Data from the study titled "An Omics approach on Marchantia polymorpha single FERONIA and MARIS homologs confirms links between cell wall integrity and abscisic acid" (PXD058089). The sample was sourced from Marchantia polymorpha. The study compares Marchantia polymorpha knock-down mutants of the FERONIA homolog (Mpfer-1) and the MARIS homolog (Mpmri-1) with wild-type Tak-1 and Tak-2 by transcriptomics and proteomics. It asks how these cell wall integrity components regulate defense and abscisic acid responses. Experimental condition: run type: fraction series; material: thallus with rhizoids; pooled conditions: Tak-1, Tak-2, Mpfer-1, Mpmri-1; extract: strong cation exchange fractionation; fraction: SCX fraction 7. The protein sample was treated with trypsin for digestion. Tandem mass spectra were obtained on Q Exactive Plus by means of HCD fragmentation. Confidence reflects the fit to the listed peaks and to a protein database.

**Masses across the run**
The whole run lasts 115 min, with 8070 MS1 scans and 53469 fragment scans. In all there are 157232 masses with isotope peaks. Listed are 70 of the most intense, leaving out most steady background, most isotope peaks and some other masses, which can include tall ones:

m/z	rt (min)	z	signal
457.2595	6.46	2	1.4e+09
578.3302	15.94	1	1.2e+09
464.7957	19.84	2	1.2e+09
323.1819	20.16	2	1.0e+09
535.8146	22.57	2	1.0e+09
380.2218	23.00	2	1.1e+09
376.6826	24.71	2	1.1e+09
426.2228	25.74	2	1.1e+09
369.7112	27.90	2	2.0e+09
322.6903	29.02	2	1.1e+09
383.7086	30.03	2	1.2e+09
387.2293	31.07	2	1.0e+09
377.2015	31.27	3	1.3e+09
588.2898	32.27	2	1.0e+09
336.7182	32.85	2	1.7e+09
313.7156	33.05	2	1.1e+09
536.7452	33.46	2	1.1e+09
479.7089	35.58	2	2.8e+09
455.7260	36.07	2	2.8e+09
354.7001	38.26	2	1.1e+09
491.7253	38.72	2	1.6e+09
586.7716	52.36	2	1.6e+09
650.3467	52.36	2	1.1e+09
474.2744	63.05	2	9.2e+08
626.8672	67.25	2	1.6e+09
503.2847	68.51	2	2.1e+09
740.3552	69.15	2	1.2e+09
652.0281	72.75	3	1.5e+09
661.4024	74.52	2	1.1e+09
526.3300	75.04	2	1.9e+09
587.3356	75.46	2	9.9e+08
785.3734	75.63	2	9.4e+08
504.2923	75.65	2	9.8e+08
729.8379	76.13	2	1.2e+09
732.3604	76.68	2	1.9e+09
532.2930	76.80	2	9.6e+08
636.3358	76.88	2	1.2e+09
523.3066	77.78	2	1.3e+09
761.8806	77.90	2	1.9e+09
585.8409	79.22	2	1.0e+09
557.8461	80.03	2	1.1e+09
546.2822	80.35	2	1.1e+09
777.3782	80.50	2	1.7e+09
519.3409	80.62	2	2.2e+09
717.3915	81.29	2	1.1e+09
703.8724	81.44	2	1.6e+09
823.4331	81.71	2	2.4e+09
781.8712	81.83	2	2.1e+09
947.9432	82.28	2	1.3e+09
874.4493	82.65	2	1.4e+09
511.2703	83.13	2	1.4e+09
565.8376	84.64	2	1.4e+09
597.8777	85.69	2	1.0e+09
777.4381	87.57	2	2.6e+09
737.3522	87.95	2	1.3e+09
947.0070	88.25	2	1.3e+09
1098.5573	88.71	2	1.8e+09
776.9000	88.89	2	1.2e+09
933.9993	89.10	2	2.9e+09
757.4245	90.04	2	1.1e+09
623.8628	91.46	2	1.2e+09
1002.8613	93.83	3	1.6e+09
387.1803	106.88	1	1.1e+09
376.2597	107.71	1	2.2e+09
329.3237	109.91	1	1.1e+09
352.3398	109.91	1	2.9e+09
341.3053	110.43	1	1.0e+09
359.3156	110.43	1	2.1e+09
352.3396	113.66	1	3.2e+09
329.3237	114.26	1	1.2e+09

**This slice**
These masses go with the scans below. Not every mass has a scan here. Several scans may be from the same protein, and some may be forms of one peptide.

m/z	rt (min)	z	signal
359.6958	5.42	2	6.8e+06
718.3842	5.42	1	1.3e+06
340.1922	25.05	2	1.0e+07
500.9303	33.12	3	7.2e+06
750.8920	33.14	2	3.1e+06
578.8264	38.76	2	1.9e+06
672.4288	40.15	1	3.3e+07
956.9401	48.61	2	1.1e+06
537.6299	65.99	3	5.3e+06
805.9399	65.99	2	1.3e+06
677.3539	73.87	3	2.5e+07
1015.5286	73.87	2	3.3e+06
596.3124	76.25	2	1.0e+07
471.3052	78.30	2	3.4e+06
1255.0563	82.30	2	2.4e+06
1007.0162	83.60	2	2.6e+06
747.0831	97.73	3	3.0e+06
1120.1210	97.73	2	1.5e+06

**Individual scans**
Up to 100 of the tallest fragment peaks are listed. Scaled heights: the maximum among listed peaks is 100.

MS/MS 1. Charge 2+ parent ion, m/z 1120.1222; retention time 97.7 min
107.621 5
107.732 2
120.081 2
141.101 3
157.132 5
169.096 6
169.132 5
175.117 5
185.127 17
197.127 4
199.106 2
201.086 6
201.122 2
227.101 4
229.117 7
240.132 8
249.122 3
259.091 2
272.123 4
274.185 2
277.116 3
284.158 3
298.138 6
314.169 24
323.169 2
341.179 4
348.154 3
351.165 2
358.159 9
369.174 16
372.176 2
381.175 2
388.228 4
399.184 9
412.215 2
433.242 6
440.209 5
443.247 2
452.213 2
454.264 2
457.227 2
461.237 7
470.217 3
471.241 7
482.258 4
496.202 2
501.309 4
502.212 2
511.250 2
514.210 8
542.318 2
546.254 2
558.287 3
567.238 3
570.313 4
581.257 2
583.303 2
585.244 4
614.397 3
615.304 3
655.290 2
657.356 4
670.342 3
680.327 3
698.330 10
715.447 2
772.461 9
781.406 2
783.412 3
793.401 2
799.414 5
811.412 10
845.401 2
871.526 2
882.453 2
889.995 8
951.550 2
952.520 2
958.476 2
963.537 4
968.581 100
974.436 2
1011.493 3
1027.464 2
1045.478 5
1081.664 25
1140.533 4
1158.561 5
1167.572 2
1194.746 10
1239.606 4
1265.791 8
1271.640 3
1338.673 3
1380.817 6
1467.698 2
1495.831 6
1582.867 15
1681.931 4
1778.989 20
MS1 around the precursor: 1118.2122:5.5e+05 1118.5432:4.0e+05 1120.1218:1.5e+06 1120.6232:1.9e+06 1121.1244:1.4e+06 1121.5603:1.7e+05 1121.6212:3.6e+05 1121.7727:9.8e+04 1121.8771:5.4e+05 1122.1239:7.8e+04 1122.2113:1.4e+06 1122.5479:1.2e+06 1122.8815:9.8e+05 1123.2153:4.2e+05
ID: LAEFPVSDDALLPVGTILNVR (confidence 0.99)
Peak assignments: 120.081 is immonium F, 157.132 is a_2, 169.132 is PV-CO internal, 175.117 is y_1, 185.127 is b_2, 197.127 is PV internal, 201.086 is AE internal, 249.122 is EF-CO internal, 274.185 is y_2, 277.116 is EF internal, 284.158 is PVS internal, 314.169 is b_3, 348.154 is AEF internal, 388.228 is y_3, 399.184 is PVSD internal, 433.242 is a_4, 461.237 is b_4, 501.309 is y_4, 514.210 is PVSDD internal, 558.287 is b_5, 585.244 is PVSDDA internal, 614.397 is y_5, 657.356 is b_6, 715.447 is y_6, 772.461 is y_7, 871.526 is y_8, 889.995 is y_17++, 951.550 is y_9-NH3, 963.537 is y_18++, 968.581 is y_9, 974.436 is b_9, 1027.464 is b_10-H2O, 1045.478 is b_10, 1081.664 is y_10, 1158.561 is b_11, 1194.746 is y_11, 1265.791 is y_12, 1271.640 is b_12, 1380.817 is y_13, 1495.831 is y_14, 1582.867 is y_15, 1681.931 is y_16, 1778.989 is y_17

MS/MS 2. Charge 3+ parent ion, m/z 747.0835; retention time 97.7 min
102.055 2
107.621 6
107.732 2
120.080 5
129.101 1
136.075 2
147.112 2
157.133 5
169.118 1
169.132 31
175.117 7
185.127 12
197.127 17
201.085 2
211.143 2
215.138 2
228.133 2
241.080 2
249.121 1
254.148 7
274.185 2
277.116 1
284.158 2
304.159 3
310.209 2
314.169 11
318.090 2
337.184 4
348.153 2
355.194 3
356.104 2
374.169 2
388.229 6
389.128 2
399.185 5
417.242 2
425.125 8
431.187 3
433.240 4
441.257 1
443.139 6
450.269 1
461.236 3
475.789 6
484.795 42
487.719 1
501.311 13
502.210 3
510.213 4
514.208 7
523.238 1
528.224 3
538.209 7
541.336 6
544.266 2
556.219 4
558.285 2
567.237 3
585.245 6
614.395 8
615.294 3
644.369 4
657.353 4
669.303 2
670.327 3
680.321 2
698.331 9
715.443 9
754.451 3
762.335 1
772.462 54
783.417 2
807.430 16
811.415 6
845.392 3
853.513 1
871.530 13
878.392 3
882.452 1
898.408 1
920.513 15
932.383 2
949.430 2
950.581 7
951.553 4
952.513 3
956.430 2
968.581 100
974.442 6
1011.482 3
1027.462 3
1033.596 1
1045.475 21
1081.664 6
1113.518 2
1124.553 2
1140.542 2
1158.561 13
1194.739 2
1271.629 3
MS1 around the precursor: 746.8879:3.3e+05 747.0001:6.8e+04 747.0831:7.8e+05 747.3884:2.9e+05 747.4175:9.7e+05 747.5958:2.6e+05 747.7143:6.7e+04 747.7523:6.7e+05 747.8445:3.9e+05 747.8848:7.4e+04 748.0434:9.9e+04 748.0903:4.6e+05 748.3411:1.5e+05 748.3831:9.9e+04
Same neutral mass as scan 1, at another charge and at about the same time. Recurring here: scan 1's y_4, y_5, y_6, y_7, y_8, y_9, y_10 and y_11.
ID: LAEFPVSDDALLPVGTILNVR (confidence 0.99)
Peak assignments: 102.055 is immonium E, 120.080 is immonium F, 157.133 is a_2, 169.132 is PV-CO internal, 175.117 is y_1, 185.127 is b_2, 197.127 is PV internal, 201.085 is AE internal, 211.143 is LP internal, 215.138 is TI internal, 228.133 is LN internal, 249.121 is EF-CO internal, 254.148 is PVG internal, 274.185 is y_2, 277.116 is EF internal, 284.158 is PVS internal, 310.209 is LPV internal, 314.169 is b_3, 318.090 is SDD internal, 348.153 is AEF internal, 355.194 is PVGT internal, 374.169 is EFP internal, 388.229 is y_3, 389.128 is SDDA internal, 399.185 is PVSD internal, 433.240 is a_4, 461.236 is b_4, 475.789 is y_9-H2O++, 484.795 is y_9++, 501.311 is y_4, 514.208 is PVSDD internal, 541.336 is y_10++, 558.285 is b_5, 585.245 is PVSDDA internal, 614.395 is y_5, 657.353 is b_6, 715.443 is y_6, 754.451 is y_7-H2O, 772.462 is y_7, 783.417 is y_15-NH3++, 853.513 is y_8-H2O, 871.530 is y_8, 951.553 is y_9-NH3, 956.430 is b_9-H2O, 968.581 is y_9, 974.442 is b_9, 1027.462 is b_10-H2O, 1045.475 is b_10, 1081.664 is y_10, 1140.542 is b_11-H2O, 1158.561 is b_11, 1194.739 is y_11

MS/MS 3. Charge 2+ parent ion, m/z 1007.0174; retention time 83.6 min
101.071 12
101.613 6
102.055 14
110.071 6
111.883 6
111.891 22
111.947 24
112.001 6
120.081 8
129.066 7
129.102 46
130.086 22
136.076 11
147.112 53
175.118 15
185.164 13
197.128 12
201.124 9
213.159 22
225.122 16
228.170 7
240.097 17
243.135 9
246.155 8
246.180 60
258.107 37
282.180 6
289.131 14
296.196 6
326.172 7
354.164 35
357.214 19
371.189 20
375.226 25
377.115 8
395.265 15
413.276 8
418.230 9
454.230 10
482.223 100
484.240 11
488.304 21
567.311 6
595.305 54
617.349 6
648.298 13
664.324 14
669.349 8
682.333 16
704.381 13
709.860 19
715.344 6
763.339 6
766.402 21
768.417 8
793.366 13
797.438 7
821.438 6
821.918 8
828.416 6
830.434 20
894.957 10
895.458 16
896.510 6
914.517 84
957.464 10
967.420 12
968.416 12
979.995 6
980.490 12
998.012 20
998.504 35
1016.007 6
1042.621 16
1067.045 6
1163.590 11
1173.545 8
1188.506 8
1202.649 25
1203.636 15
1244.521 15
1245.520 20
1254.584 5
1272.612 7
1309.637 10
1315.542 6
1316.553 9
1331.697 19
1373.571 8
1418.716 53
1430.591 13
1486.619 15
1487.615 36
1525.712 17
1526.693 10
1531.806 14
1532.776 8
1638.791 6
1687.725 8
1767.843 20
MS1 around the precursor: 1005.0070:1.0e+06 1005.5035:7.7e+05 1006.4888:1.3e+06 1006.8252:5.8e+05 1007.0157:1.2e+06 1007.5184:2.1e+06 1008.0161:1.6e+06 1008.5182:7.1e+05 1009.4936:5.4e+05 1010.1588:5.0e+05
ID: (-17.03)-QIEQLSEC(+57.02)KPLSEIEVK (confidence 0.99)
Peak assignments: 101.071 is immonium Q, 102.055 is immonium E, 129.102 is y_1-H2O, 130.086 is y_1-NH3, 147.112 is y_1, 197.128 is a_2, 201.124 is LS internal, 225.122 is b_2, 228.170 is y_2-H2O, 240.097 is EQ-H2O internal, 243.135 is IE internal, 246.180 is y_2, 258.107 is EQ internal, 289.131 is C(+57.02)K internal, 326.172 is a_3, 354.164 is b_3, 357.214 is y_3-H2O, 371.189 is IEQ internal, 375.226 is y_3, 454.230 is a_4, 482.223 is b_4, 488.304 is y_4, 567.311 is a_5, 595.305 is b_5, 617.349 is y_5, 664.324 is b_6-H2O, 682.333 is b_6, 704.381 is y_6, 709.860 is y_12++, 766.402 is y_13++, 793.366 is b_7-H2O, 821.438 is y_14-H2O++, 821.918 is y_14-NH3++, 830.434 is y_14++, 894.957 is y_15++, 895.458 is y_15++ iso1, 896.510 is y_8-H2O, 914.517 is y_8, 998.012 is p-H2O++, 998.504 is p-NH3++, 1042.621 is y_9, 1202.649 is y_10, 1309.637 is b_11, 1331.697 is y_11, 1418.716 is y_12, 1525.712 is b_13, 1531.806 is y_13, 1638.791 is b_14, 1767.843 is b_15

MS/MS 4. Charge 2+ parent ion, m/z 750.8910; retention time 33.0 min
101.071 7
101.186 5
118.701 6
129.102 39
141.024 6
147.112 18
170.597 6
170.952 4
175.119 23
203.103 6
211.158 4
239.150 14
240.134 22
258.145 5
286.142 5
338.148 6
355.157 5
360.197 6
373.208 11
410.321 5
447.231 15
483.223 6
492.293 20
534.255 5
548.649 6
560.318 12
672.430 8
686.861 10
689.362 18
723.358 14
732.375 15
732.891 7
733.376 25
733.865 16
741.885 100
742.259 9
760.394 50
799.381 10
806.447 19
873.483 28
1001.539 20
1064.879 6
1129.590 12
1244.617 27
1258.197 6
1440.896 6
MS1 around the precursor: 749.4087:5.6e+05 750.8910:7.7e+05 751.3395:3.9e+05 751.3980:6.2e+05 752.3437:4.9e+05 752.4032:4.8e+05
ID: QKDQQIAELSGQR (confidence 0.99)
Peak assignments: 101.071 is a_1, 175.119 is y_1, 239.150 is b_2-H2O, 240.134 is b_2-NH3, 258.145 is LSG internal, 355.157 is b_3-NH3, 360.197 is y_3, 447.231 is y_4, 483.223 is b_4-NH3, 560.318 is y_5, 686.861 is y_12++, 689.362 is y_6, 741.885 is p-H2O++, 760.394 is y_7, 873.483 is y_8, 1001.539 is y_9, 1129.590 is y_10, 1244.617 is y_11

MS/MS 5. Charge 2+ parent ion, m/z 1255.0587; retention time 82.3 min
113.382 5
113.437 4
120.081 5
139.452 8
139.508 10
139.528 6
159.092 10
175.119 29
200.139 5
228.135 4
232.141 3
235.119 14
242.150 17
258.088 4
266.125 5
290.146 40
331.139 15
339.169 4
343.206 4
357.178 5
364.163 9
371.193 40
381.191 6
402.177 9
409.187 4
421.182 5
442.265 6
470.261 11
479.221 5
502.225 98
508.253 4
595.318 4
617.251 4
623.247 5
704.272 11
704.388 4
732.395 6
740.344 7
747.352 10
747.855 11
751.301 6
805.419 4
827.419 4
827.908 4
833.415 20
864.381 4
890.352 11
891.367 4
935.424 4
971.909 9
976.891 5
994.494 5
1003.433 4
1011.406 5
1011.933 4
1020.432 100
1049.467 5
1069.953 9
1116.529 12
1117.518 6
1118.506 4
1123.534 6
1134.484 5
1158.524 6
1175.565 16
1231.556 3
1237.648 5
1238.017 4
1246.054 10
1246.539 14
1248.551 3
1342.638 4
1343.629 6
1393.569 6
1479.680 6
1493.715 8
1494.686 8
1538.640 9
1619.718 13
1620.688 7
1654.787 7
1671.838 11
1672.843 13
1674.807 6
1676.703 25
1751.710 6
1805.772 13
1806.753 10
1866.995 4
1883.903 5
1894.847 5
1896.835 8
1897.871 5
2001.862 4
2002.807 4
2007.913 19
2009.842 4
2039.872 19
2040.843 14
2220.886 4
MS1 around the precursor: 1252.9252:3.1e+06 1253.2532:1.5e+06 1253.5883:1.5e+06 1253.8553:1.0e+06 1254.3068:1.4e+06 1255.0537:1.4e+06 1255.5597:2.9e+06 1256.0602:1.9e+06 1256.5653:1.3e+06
ID: IQEVPHEGPMC(+57.02)DLLWSDPDDR (confidence 0.99)
Peak assignments: 159.092 is immonium W, 175.119 is y_1, 235.119 is PH internal, 242.150 is b_2, 290.146 is y_2, 357.178 is QEV internal, 364.163 is PHE internal, 371.193 is b_3, 421.182 is PHEG internal, 442.265 is a_4, 470.261 is b_4, 502.225 is y_4, 617.251 is y_5, 805.419 is a_7, 833.415 is b_7, 890.352 is y_7, 971.909 is y_16++, 1020.432 is y_17++, 1069.953 is y_18++, 1116.529 is y_9, 1134.484 is y_19++, 1231.556 is y_10, 1246.054 is p-H2O++, 1246.539 is p-NH3++, 1393.569 is b_12, 1676.703 is y_14, 2007.913 is b_17, 2039.872 is y_17

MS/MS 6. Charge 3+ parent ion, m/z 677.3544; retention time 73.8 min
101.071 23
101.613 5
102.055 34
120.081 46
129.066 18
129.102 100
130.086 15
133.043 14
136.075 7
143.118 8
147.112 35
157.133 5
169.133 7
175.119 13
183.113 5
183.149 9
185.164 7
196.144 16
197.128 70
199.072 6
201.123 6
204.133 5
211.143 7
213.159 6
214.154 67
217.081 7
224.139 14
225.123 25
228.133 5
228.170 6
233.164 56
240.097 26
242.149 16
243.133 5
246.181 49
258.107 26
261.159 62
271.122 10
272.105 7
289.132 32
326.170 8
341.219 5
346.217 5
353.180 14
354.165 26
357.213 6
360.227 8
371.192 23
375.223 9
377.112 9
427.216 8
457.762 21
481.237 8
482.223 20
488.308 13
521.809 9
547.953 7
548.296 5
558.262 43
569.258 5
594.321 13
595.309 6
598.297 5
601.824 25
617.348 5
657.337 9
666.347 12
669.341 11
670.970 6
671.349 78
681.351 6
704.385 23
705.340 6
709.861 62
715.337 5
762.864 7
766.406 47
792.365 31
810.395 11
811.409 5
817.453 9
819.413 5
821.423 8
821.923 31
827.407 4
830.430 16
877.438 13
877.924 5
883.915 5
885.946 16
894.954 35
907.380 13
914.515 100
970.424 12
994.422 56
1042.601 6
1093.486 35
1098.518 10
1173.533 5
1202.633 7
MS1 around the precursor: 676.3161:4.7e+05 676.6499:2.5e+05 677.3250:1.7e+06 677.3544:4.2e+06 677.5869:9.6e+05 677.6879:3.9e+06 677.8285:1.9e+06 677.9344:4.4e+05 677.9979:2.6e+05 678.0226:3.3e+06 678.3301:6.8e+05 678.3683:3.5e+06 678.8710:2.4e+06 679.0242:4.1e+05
Relative to scan 3, this peptide measures about 17.02 Da heavier. Recurring here: scan 3's y_6, y_8, y_9, y_10, y_12++, y_13++, y_14++ and y_15++. Shifted by that mass: scan 3's b_2 to 242.149, b_3 to 371.192.
ID: QIEQLSEC(+57.02)KPLSEIEVK (confidence 0.99)
Peak assignments: 101.071 is a_1, 102.055 is immonium E, 129.102 is y_1-H2O, 130.086 is y_1-NH3, 133.043 is immonium C(cam), 147.112 is y_1, 183.113 is LS-H2O internal, 183.149 is PL-CO internal, 199.072 is SE-H2O internal, 201.123 is LS internal, 211.143 is PL internal, 214.154 is a_2, 217.081 is SE internal, 224.139 is b_2-H2O, 225.123 is b_2-NH3, 228.170 is y_2-H2O, 240.097 is EQ-H2O internal, 242.149 is b_2, 243.133 is IE internal, 246.181 is y_2, 258.107 is EQ internal, 289.132 is C(+57.02)K internal, 353.180 is b_3-H2O, 354.165 is b_3-NH3, 357.213 is y_3-H2O, 371.192 is b_3, 375.223 is y_3, 377.112 is SEC(+57.02) internal, 427.216 is PLSE internal, 457.762 is y_8++, 481.237 is b_4-H2O, 482.223 is b_4-NH3, 488.308 is y_4, 521.809 is y_9++, 594.321 is b_5-H2O, 595.309 is b_5-NH3, 598.297 is b_10-H2O++, 601.824 is y_10++, 617.348 is y_5, 657.337 is y_11-H2O++, 666.347 is y_11++, 669.341 is PLSEIE internal, 671.349 is p-H2O+++, 681.351 is b_6-H2O, 704.385 is y_6, 709.861 is y_12++, 762.864 is b_13-H2O++, 766.406 is y_13++, 810.395 is b_7-H2O, 819.413 is b_14-H2O++, 821.423 is y_14-H2O++, 821.923 is y_14-NH3++, 830.430 is y_14++, 885.946 is y_15-H2O++, 894.954 is y_15++, 914.515 is y_8, 970.424 is b_8-H2O, 1042.601 is y_9, 1098.518 is b_9-H2O, 1202.633 is y_10
Likely also present: FLVSDSFPGNDR, charge 2, m/z 677.33; its peaks: 175.119 is y_1, 261.159 is b_2, 360.227 is b_3, 558.262 is y_5, 792.365 is y_7, 994.422 is y_9, 1093.486 is y_10

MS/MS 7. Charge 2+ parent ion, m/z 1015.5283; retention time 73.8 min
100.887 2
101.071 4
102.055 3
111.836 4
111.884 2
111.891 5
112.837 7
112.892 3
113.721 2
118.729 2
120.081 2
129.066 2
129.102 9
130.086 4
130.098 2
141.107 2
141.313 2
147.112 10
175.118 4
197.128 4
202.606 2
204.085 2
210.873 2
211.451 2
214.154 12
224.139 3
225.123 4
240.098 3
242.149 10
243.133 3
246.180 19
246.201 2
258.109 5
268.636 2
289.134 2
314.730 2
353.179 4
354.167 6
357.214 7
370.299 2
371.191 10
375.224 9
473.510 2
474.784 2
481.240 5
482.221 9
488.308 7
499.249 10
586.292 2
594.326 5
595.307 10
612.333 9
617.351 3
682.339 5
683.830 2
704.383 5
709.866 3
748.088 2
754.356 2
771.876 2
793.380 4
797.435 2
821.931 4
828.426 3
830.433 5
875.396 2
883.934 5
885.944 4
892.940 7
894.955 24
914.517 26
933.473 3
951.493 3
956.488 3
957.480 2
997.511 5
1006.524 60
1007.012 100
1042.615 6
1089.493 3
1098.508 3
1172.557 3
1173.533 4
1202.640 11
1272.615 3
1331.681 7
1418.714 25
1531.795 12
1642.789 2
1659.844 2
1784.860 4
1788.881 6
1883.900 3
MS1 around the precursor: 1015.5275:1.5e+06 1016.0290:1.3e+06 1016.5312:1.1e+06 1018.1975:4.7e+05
The same neutral mass as scan 6, in a different charge state and at about the same time. The peaks in common include scan 6's y_5, y_6, y_8, y_9, y_10, y_12++, y_14++ and y_15++.
ID: QIEQLSEC(+57.02)KPLSEIEVK (confidence 0.99)
Peak assignments: 101.071 is a_1, 102.055 is immonium E, 129.102 is y_1-H2O, 130.086 is y_1-NH3, 147.112 is y_1, 214.154 is a_2, 224.139 is b_2-H2O, 225.123 is b_2-NH3, 240.098 is EQ-H2O internal, 242.149 is b_2, 243.133 is IE internal, 246.180 is y_2, 258.109 is EQ internal, 289.134 is C(+57.02)K internal, 353.179 is b_3-H2O, 354.167 is b_3-NH3, 357.214 is y_3-H2O, 371.191 is b_3, 375.224 is y_3, 481.240 is b_4-H2O, 482.221 is b_4-NH3, 488.308 is y_4, 499.249 is b_4, 594.326 is b_5-H2O, 595.307 is b_5-NH3, 612.333 is b_5, 617.351 is y_5, 682.339 is b_6-NH3, 704.383 is y_6, 709.866 is y_12++, 771.876 is b_13++, 821.931 is y_14-NH3++, 830.433 is y_14++, 883.934 is b_15-H2O++, 885.944 is y_15-H2O++, 892.940 is b_15++, 894.955 is y_15++, 914.517 is y_8, 933.473 is b_16-H2O++, 951.493 is y_16++, 1006.524 is p-H2O++, 1007.012 is p-NH3++, 1042.615 is y_9, 1098.508 is b_9-H2O, 1202.640 is y_10, 1331.681 is y_11, 1418.714 is y_12, 1531.795 is y_13, 1659.844 is y_14, 1784.860 is b_15, 1788.881 is y_15

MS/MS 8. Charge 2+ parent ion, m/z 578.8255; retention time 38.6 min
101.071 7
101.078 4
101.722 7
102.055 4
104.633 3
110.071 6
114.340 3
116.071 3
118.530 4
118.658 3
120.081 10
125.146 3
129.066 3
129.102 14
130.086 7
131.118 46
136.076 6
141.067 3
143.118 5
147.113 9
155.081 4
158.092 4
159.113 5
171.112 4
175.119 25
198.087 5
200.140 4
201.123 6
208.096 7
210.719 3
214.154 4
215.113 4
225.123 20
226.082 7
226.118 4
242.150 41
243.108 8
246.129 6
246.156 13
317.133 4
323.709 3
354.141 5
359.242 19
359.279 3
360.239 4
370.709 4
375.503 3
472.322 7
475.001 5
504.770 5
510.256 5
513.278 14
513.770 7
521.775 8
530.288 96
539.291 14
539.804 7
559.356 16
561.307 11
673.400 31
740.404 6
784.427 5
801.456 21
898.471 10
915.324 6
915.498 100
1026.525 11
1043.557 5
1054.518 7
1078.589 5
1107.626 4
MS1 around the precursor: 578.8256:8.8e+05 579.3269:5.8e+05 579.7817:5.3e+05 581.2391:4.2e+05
ID: LQNQNSILAR (confidence 0.99)
Peak assignments: 101.071 is immonium Q, 158.092 is y_1-NH3, 175.119 is y_1, 201.123 is SI internal, 214.154 is a_2, 215.113 is QN-CO internal, 225.123 is b_2-NH3, 242.150 is b_2, 243.108 is QN internal, 246.156 is y_2, 359.242 is y_3, 472.322 is y_4, 513.278 is y_9-H2O++, 513.770 is y_9-NH3++, 559.356 is y_5, 673.400 is y_6, 784.427 is y_7-NH3, 801.456 is y_7, 898.471 is y_8-NH3, 915.498 is y_8, 1026.525 is y_9-NH3, 1043.557 is y_9

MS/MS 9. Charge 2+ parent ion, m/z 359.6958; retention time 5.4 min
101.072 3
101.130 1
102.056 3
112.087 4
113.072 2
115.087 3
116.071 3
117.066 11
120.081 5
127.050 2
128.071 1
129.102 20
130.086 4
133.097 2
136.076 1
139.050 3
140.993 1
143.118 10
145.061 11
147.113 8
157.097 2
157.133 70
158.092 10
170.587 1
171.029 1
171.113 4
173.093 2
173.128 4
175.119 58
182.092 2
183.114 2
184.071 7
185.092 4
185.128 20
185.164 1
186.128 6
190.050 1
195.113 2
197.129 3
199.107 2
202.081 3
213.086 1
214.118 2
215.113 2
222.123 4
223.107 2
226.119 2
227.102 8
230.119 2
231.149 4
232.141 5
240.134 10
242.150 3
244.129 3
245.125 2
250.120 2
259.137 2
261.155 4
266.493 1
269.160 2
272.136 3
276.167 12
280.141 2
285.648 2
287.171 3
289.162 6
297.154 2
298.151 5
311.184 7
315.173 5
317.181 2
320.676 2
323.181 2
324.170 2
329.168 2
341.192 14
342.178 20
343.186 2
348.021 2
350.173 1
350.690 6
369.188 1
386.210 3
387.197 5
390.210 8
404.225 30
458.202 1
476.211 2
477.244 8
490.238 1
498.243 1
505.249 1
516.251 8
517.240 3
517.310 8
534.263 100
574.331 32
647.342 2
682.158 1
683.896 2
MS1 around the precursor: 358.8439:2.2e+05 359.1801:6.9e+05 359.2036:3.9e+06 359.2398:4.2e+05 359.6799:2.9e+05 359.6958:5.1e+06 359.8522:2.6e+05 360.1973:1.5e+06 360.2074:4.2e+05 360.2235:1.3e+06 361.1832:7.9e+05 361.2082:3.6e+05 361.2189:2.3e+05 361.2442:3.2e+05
ID: ALGSTGGR (confidence 0.98)
Peak assignments: 112.087 is immonium R-NH3, 117.066 is GS-CO internal, 127.050 is GS-H2O internal, 143.118 is LG-CO internal, 145.061 is GS internal, 157.133 is a_2, 158.092 is y_1-NH3, 171.113 is LG internal, 175.119 is y_1, 185.128 is b_2, 215.113 is y_2-NH3, 230.119 is y_5-H2O++, 232.141 is y_2, 242.150 is b_3, 272.136 is y_3-NH3, 289.162 is y_3, 315.173 is y_7-H2O++, 350.690 is p-H2O++, 390.210 is y_4, 477.244 is y_5, 516.251 is y_6-H2O, 517.240 is y_6-NH3, 534.263 is y_6, 647.342 is y_7

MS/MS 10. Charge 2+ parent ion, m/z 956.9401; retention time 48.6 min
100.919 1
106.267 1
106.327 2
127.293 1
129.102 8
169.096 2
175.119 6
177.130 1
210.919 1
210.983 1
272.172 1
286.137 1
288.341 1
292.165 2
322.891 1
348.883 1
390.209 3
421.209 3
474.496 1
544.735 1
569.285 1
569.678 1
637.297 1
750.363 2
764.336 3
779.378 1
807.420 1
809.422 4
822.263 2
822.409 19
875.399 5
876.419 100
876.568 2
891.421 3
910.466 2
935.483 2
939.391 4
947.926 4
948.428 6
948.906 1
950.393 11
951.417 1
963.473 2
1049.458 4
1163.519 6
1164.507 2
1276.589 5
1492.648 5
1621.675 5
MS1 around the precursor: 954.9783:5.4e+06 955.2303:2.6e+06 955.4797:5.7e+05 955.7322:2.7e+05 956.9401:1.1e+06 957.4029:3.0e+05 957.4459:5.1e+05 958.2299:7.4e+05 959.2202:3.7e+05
ID: YKESELNVGENSC(+57.02)IDR (confidence 0.99)
Peak assignments: 175.119 is y_1, 286.137 is VGE internal, 292.165 is b_2, 421.209 is b_3, 750.363 is b_6, 764.336 is y_6, 875.399 is y_15++, 935.483 is a_8, 947.926 is p-H2O++, 948.428 is p-NH3++, 950.393 is y_8, 963.473 is b_8, 1049.458 is y_9, 1163.519 is y_10, 1276.589 is y_11, 1492.648 is y_13

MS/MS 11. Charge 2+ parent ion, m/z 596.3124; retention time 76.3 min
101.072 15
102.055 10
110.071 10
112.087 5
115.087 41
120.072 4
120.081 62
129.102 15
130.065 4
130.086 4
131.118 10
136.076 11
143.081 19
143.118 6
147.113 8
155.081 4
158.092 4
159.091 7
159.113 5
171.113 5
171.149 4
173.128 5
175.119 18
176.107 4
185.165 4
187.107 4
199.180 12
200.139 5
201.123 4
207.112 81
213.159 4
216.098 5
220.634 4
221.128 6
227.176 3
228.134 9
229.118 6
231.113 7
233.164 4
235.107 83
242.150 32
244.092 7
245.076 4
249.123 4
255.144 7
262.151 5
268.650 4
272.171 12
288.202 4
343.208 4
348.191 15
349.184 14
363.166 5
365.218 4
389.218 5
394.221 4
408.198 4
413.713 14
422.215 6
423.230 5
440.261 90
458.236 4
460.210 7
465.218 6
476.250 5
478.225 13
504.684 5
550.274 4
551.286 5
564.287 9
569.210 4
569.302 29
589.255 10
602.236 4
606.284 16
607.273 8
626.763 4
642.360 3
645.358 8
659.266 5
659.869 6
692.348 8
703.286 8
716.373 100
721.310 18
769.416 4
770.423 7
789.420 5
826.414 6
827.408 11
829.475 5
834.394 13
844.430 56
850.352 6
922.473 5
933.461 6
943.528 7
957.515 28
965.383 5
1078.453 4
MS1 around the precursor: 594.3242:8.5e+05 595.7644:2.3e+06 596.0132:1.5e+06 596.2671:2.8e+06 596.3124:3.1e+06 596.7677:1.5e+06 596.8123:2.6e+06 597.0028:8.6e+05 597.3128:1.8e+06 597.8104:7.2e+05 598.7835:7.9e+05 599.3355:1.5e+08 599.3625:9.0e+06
ID: SFLQFEPAPR (confidence 0.99)
Peak assignments: 101.072 is immonium Q, 102.055 is immonium E, 112.087 is immonium R-NH3, 120.081 is immonium F, 158.092 is y_1-NH3, 175.119 is y_1, 207.112 is a_2, 235.107 is b_2, 242.150 is LQ internal, 255.144 is y_2-NH3, 272.171 is y_2, 343.208 is y_3, 348.191 is b_3, 389.218 is FLQ internal, 413.713 is y_7-H2O++, 423.230 is y_4-NH3, 440.261 is y_4, 458.236 is b_4-H2O, 476.250 is b_4, 569.302 is y_5, 716.373 is y_6, 826.414 is y_7-H2O, 827.408 is y_7-NH3, 844.430 is y_7, 957.515 is y_8

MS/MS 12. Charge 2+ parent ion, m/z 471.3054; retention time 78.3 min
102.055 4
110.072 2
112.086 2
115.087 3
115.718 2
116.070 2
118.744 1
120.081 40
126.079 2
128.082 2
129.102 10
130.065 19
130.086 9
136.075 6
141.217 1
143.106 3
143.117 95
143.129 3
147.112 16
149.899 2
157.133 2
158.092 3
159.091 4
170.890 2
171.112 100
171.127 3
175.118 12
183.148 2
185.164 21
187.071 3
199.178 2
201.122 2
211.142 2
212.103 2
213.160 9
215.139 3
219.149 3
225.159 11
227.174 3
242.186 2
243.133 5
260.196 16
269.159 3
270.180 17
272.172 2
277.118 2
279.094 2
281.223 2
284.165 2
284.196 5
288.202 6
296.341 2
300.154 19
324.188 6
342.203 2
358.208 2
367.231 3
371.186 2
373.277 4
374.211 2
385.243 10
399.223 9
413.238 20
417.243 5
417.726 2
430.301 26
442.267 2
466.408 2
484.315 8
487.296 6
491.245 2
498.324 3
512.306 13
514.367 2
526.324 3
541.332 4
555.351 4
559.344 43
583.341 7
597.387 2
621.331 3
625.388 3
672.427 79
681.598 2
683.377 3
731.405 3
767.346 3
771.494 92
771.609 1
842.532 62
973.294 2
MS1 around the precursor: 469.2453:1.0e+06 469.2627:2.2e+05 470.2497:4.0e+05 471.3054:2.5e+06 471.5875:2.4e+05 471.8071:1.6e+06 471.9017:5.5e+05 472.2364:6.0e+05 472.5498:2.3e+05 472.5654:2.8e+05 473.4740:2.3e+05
ID: VAVLEGLIK (confidence 0.99)
Peak assignments: 102.055 is immonium E, 129.102 is y_1-H2O, 130.086 is y_1-NH3, 143.117 is a_2, 147.112 is y_1, 171.112 is b_2, 185.164 is VL-CO internal, 187.071 is EG internal, 199.178 is LI-CO internal, 213.160 is VL internal, 215.139 is LE-CO internal, 227.174 is LI internal, 242.186 is a_3, 243.133 is LE internal, 260.196 is y_2, 270.180 is b_3, 284.196 is AVL internal, 300.154 is LEG internal, 342.203 is VLE internal, 373.277 is y_3, 399.223 is VLEG internal, 413.238 is AVLE internal, 430.301 is y_4, 484.315 is a_5, 512.306 is b_5, 541.332 is y_5-H2O, 559.344 is y_5, 672.427 is y_6, 771.494 is y_7, 842.532 is y_8

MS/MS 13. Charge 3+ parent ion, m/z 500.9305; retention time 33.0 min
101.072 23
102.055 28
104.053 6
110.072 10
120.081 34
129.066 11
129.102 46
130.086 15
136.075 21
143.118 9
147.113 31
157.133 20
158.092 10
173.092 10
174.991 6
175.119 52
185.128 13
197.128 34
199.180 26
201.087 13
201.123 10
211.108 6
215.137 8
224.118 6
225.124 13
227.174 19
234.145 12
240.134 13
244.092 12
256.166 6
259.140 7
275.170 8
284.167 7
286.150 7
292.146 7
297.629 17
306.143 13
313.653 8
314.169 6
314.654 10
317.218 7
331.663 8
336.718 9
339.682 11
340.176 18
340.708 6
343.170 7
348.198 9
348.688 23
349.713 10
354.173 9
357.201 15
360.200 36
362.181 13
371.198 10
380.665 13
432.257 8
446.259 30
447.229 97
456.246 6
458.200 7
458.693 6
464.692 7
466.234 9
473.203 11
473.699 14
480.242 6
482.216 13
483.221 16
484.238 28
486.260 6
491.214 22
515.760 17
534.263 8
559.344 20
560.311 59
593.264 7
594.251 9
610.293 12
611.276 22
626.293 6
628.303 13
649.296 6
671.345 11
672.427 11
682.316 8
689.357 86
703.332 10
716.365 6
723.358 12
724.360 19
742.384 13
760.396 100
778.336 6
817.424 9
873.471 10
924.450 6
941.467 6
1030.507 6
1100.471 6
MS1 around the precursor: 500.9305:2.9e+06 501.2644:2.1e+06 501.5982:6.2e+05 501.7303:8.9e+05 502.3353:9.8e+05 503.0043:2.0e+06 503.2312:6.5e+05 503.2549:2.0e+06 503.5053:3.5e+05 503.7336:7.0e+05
The same neutral mass as scan 4, at another charge and at about the same time. The peaks in common include that scan's y_1, y_3, y_4, y_5, y_6, y_7 and y_8.
ID: QKDQQIAELSGQR (confidence 0.99)
Peak assignments: 101.072 is a_1, 102.055 is immonium E, 120.081 is b_2-H2O++, 157.133 is IA-CO internal, 158.092 is y_1-NH3, 173.092 is AE-CO internal, 175.119 is y_1, 185.128 is IA internal, 201.087 is AE internal, 201.123 is LS internal, 224.118 is y_4++, 240.134 is b_2-NH3, 244.092 is DQ internal, 286.150 is y_2-NH3, 306.143 is b_5-NH3++, 314.169 is IAE internal, 314.654 is b_5++, 343.170 is y_3-NH3, 354.173 is b_3-H2O, 360.200 is y_3, 371.198 is b_6++, 447.229 is y_4, 483.221 is b_4-NH3, 560.311 is y_5, 610.293 is b_5-H2O, 611.276 is b_5-NH3, 628.303 is b_5, 671.345 is y_6-H2O, 689.357 is y_6, 724.360 is b_6-NH3, 742.384 is y_7-H2O, 760.396 is y_7, 873.471 is y_8, 924.450 is b_8-NH3, 941.467 is b_8

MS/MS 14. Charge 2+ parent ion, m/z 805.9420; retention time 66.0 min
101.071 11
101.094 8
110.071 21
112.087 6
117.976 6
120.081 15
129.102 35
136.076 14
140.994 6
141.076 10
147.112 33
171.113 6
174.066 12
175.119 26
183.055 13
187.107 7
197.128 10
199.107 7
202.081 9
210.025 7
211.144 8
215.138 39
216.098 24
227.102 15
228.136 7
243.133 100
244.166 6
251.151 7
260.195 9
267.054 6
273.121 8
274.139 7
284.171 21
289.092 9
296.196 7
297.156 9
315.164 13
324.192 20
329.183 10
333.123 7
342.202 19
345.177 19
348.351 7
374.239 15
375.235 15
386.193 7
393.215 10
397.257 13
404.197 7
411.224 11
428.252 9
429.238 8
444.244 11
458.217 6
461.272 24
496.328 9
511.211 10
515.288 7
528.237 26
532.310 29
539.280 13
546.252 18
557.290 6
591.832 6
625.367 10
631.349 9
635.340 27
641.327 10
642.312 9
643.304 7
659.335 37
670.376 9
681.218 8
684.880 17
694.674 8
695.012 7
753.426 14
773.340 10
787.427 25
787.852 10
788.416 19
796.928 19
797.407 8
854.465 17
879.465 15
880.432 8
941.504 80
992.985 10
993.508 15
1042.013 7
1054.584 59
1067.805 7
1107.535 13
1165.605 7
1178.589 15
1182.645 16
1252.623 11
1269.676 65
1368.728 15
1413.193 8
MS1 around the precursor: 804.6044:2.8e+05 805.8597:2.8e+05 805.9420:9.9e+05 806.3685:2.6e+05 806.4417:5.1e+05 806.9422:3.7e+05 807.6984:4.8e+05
ID: ELVSQLSTQEVLHK (confidence 0.99)
Peak assignments: 101.071 is immonium Q, 110.071 is immonium H, 129.102 is y_1-H2O, 147.112 is y_1, 187.107 is VS internal, 215.138 is a_2, 216.098 is SQ internal, 243.133 is b_2, 251.151 is LH internal, 284.171 is y_2, 297.156 is VSQ-H2O internal, 315.164 is VSQ internal, 324.192 is b_3-H2O, 329.183 is SQL internal, 342.202 is b_3, 397.257 is y_3, 411.224 is b_4-H2O, 428.252 is LVSQ internal, 429.238 is b_4, 496.328 is y_4, 539.280 is b_5-H2O, 557.290 is b_5, 591.832 is y_10++, 625.367 is y_5, 635.340 is y_11++, 670.376 is b_6, 684.880 is y_12++, 753.426 is y_6, 796.928 is p-H2O++, 854.465 is y_7, 941.504 is y_8, 1054.584 is y_9, 1165.605 is y_10-NH3, 1182.645 is y_10, 1269.676 is y_11, 1368.728 is y_12

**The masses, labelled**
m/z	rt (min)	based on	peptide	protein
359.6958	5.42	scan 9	ALGSTGGR	Large ribosomal subunit protein uL3m (A0A176VR44)
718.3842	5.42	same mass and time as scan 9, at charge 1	ALGSTGGR	Large ribosomal subunit protein uL3m (A0A176VR44)
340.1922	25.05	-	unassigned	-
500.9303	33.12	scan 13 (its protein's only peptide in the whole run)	QKDQQIAELSGQR	Voltage-gated hydrogen channel 1 (A0AAF6BNG2) (rests on one peptide)
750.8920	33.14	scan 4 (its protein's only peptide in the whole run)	QKDQQIAELSGQR	Voltage-gated hydrogen channel 1 (A0AAF6BNG2) (rests on one peptide)
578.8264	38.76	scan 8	LQNQNSILAR	C2 NT-type domain-containing protein (A0AAF6B926)
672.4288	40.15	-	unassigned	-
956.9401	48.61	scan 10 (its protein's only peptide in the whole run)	YKESELNVGENSC(+57.02)IDR	Mitochondrial import inner membrane translocase subunit (A0A176WA86) (rests on one peptide)
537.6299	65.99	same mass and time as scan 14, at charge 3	ELVSQLSTQEVLHK	C2 NT-type domain-containing protein (A0AAF6B926)
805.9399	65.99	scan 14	ELVSQLSTQEVLHK	C2 NT-type domain-containing protein (A0AAF6B926)
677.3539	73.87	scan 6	QIEQLSEC(+57.02)KPLSEIEVK	Serine/threonine-protein phosphatase (A0A176WBC8)
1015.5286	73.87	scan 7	QIEQLSEC(+57.02)KPLSEIEVK	Serine/threonine-protein phosphatase (A0A176WBC8)
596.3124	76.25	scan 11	SFLQFEPAPR	Serine/threonine-protein phosphatase (A0A176WBC8)
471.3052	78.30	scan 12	VAVLEGLIK	C2 NT-type domain-containing protein (A0AAF6B926)
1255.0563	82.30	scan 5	IQEVPHEGPMC(+57.02)DLLWSDPDDR	Serine/threonine-protein phosphatase (A0A176WBC8)
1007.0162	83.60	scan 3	(-17.03)-QIEQLSEC(+57.02)KPLSEIEVK	Serine/threonine-protein phosphatase (A0A176WBC8)
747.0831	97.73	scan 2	LAEFPVSDDALLPVGTILNVR	Large ribosomal subunit protein uL3m (A0A176VR44)
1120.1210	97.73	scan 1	LAEFPVSDDALLPVGTILNVR	Large ribosomal subunit protein uL3m (A0A176VR44)

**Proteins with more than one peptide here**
- Scans 1, 2 and 9: 2 peptides of Large ribosomal subunit protein uL3m (AXG93_3348s1020, A0A176VR44). These scans cover residues 193-213 and 256-263 of its 363 residues.
- Scans 3, 5, 6, 7 and 11: 3 peptides of Serine/threonine-protein phosphatase (AXG93_4295s1900, A0A176WBC8). These scans cover residues 10-26, 183-203 and 282-291 of its 306 residues.
- Scans 8, 12 and 14: 3 peptides of C2 NT-type domain-containing protein (Mp_4g12160, A0AAF6B926). These scans cover residues 947-955, 1008-1017 and 1021-1034 of its 1175 residues.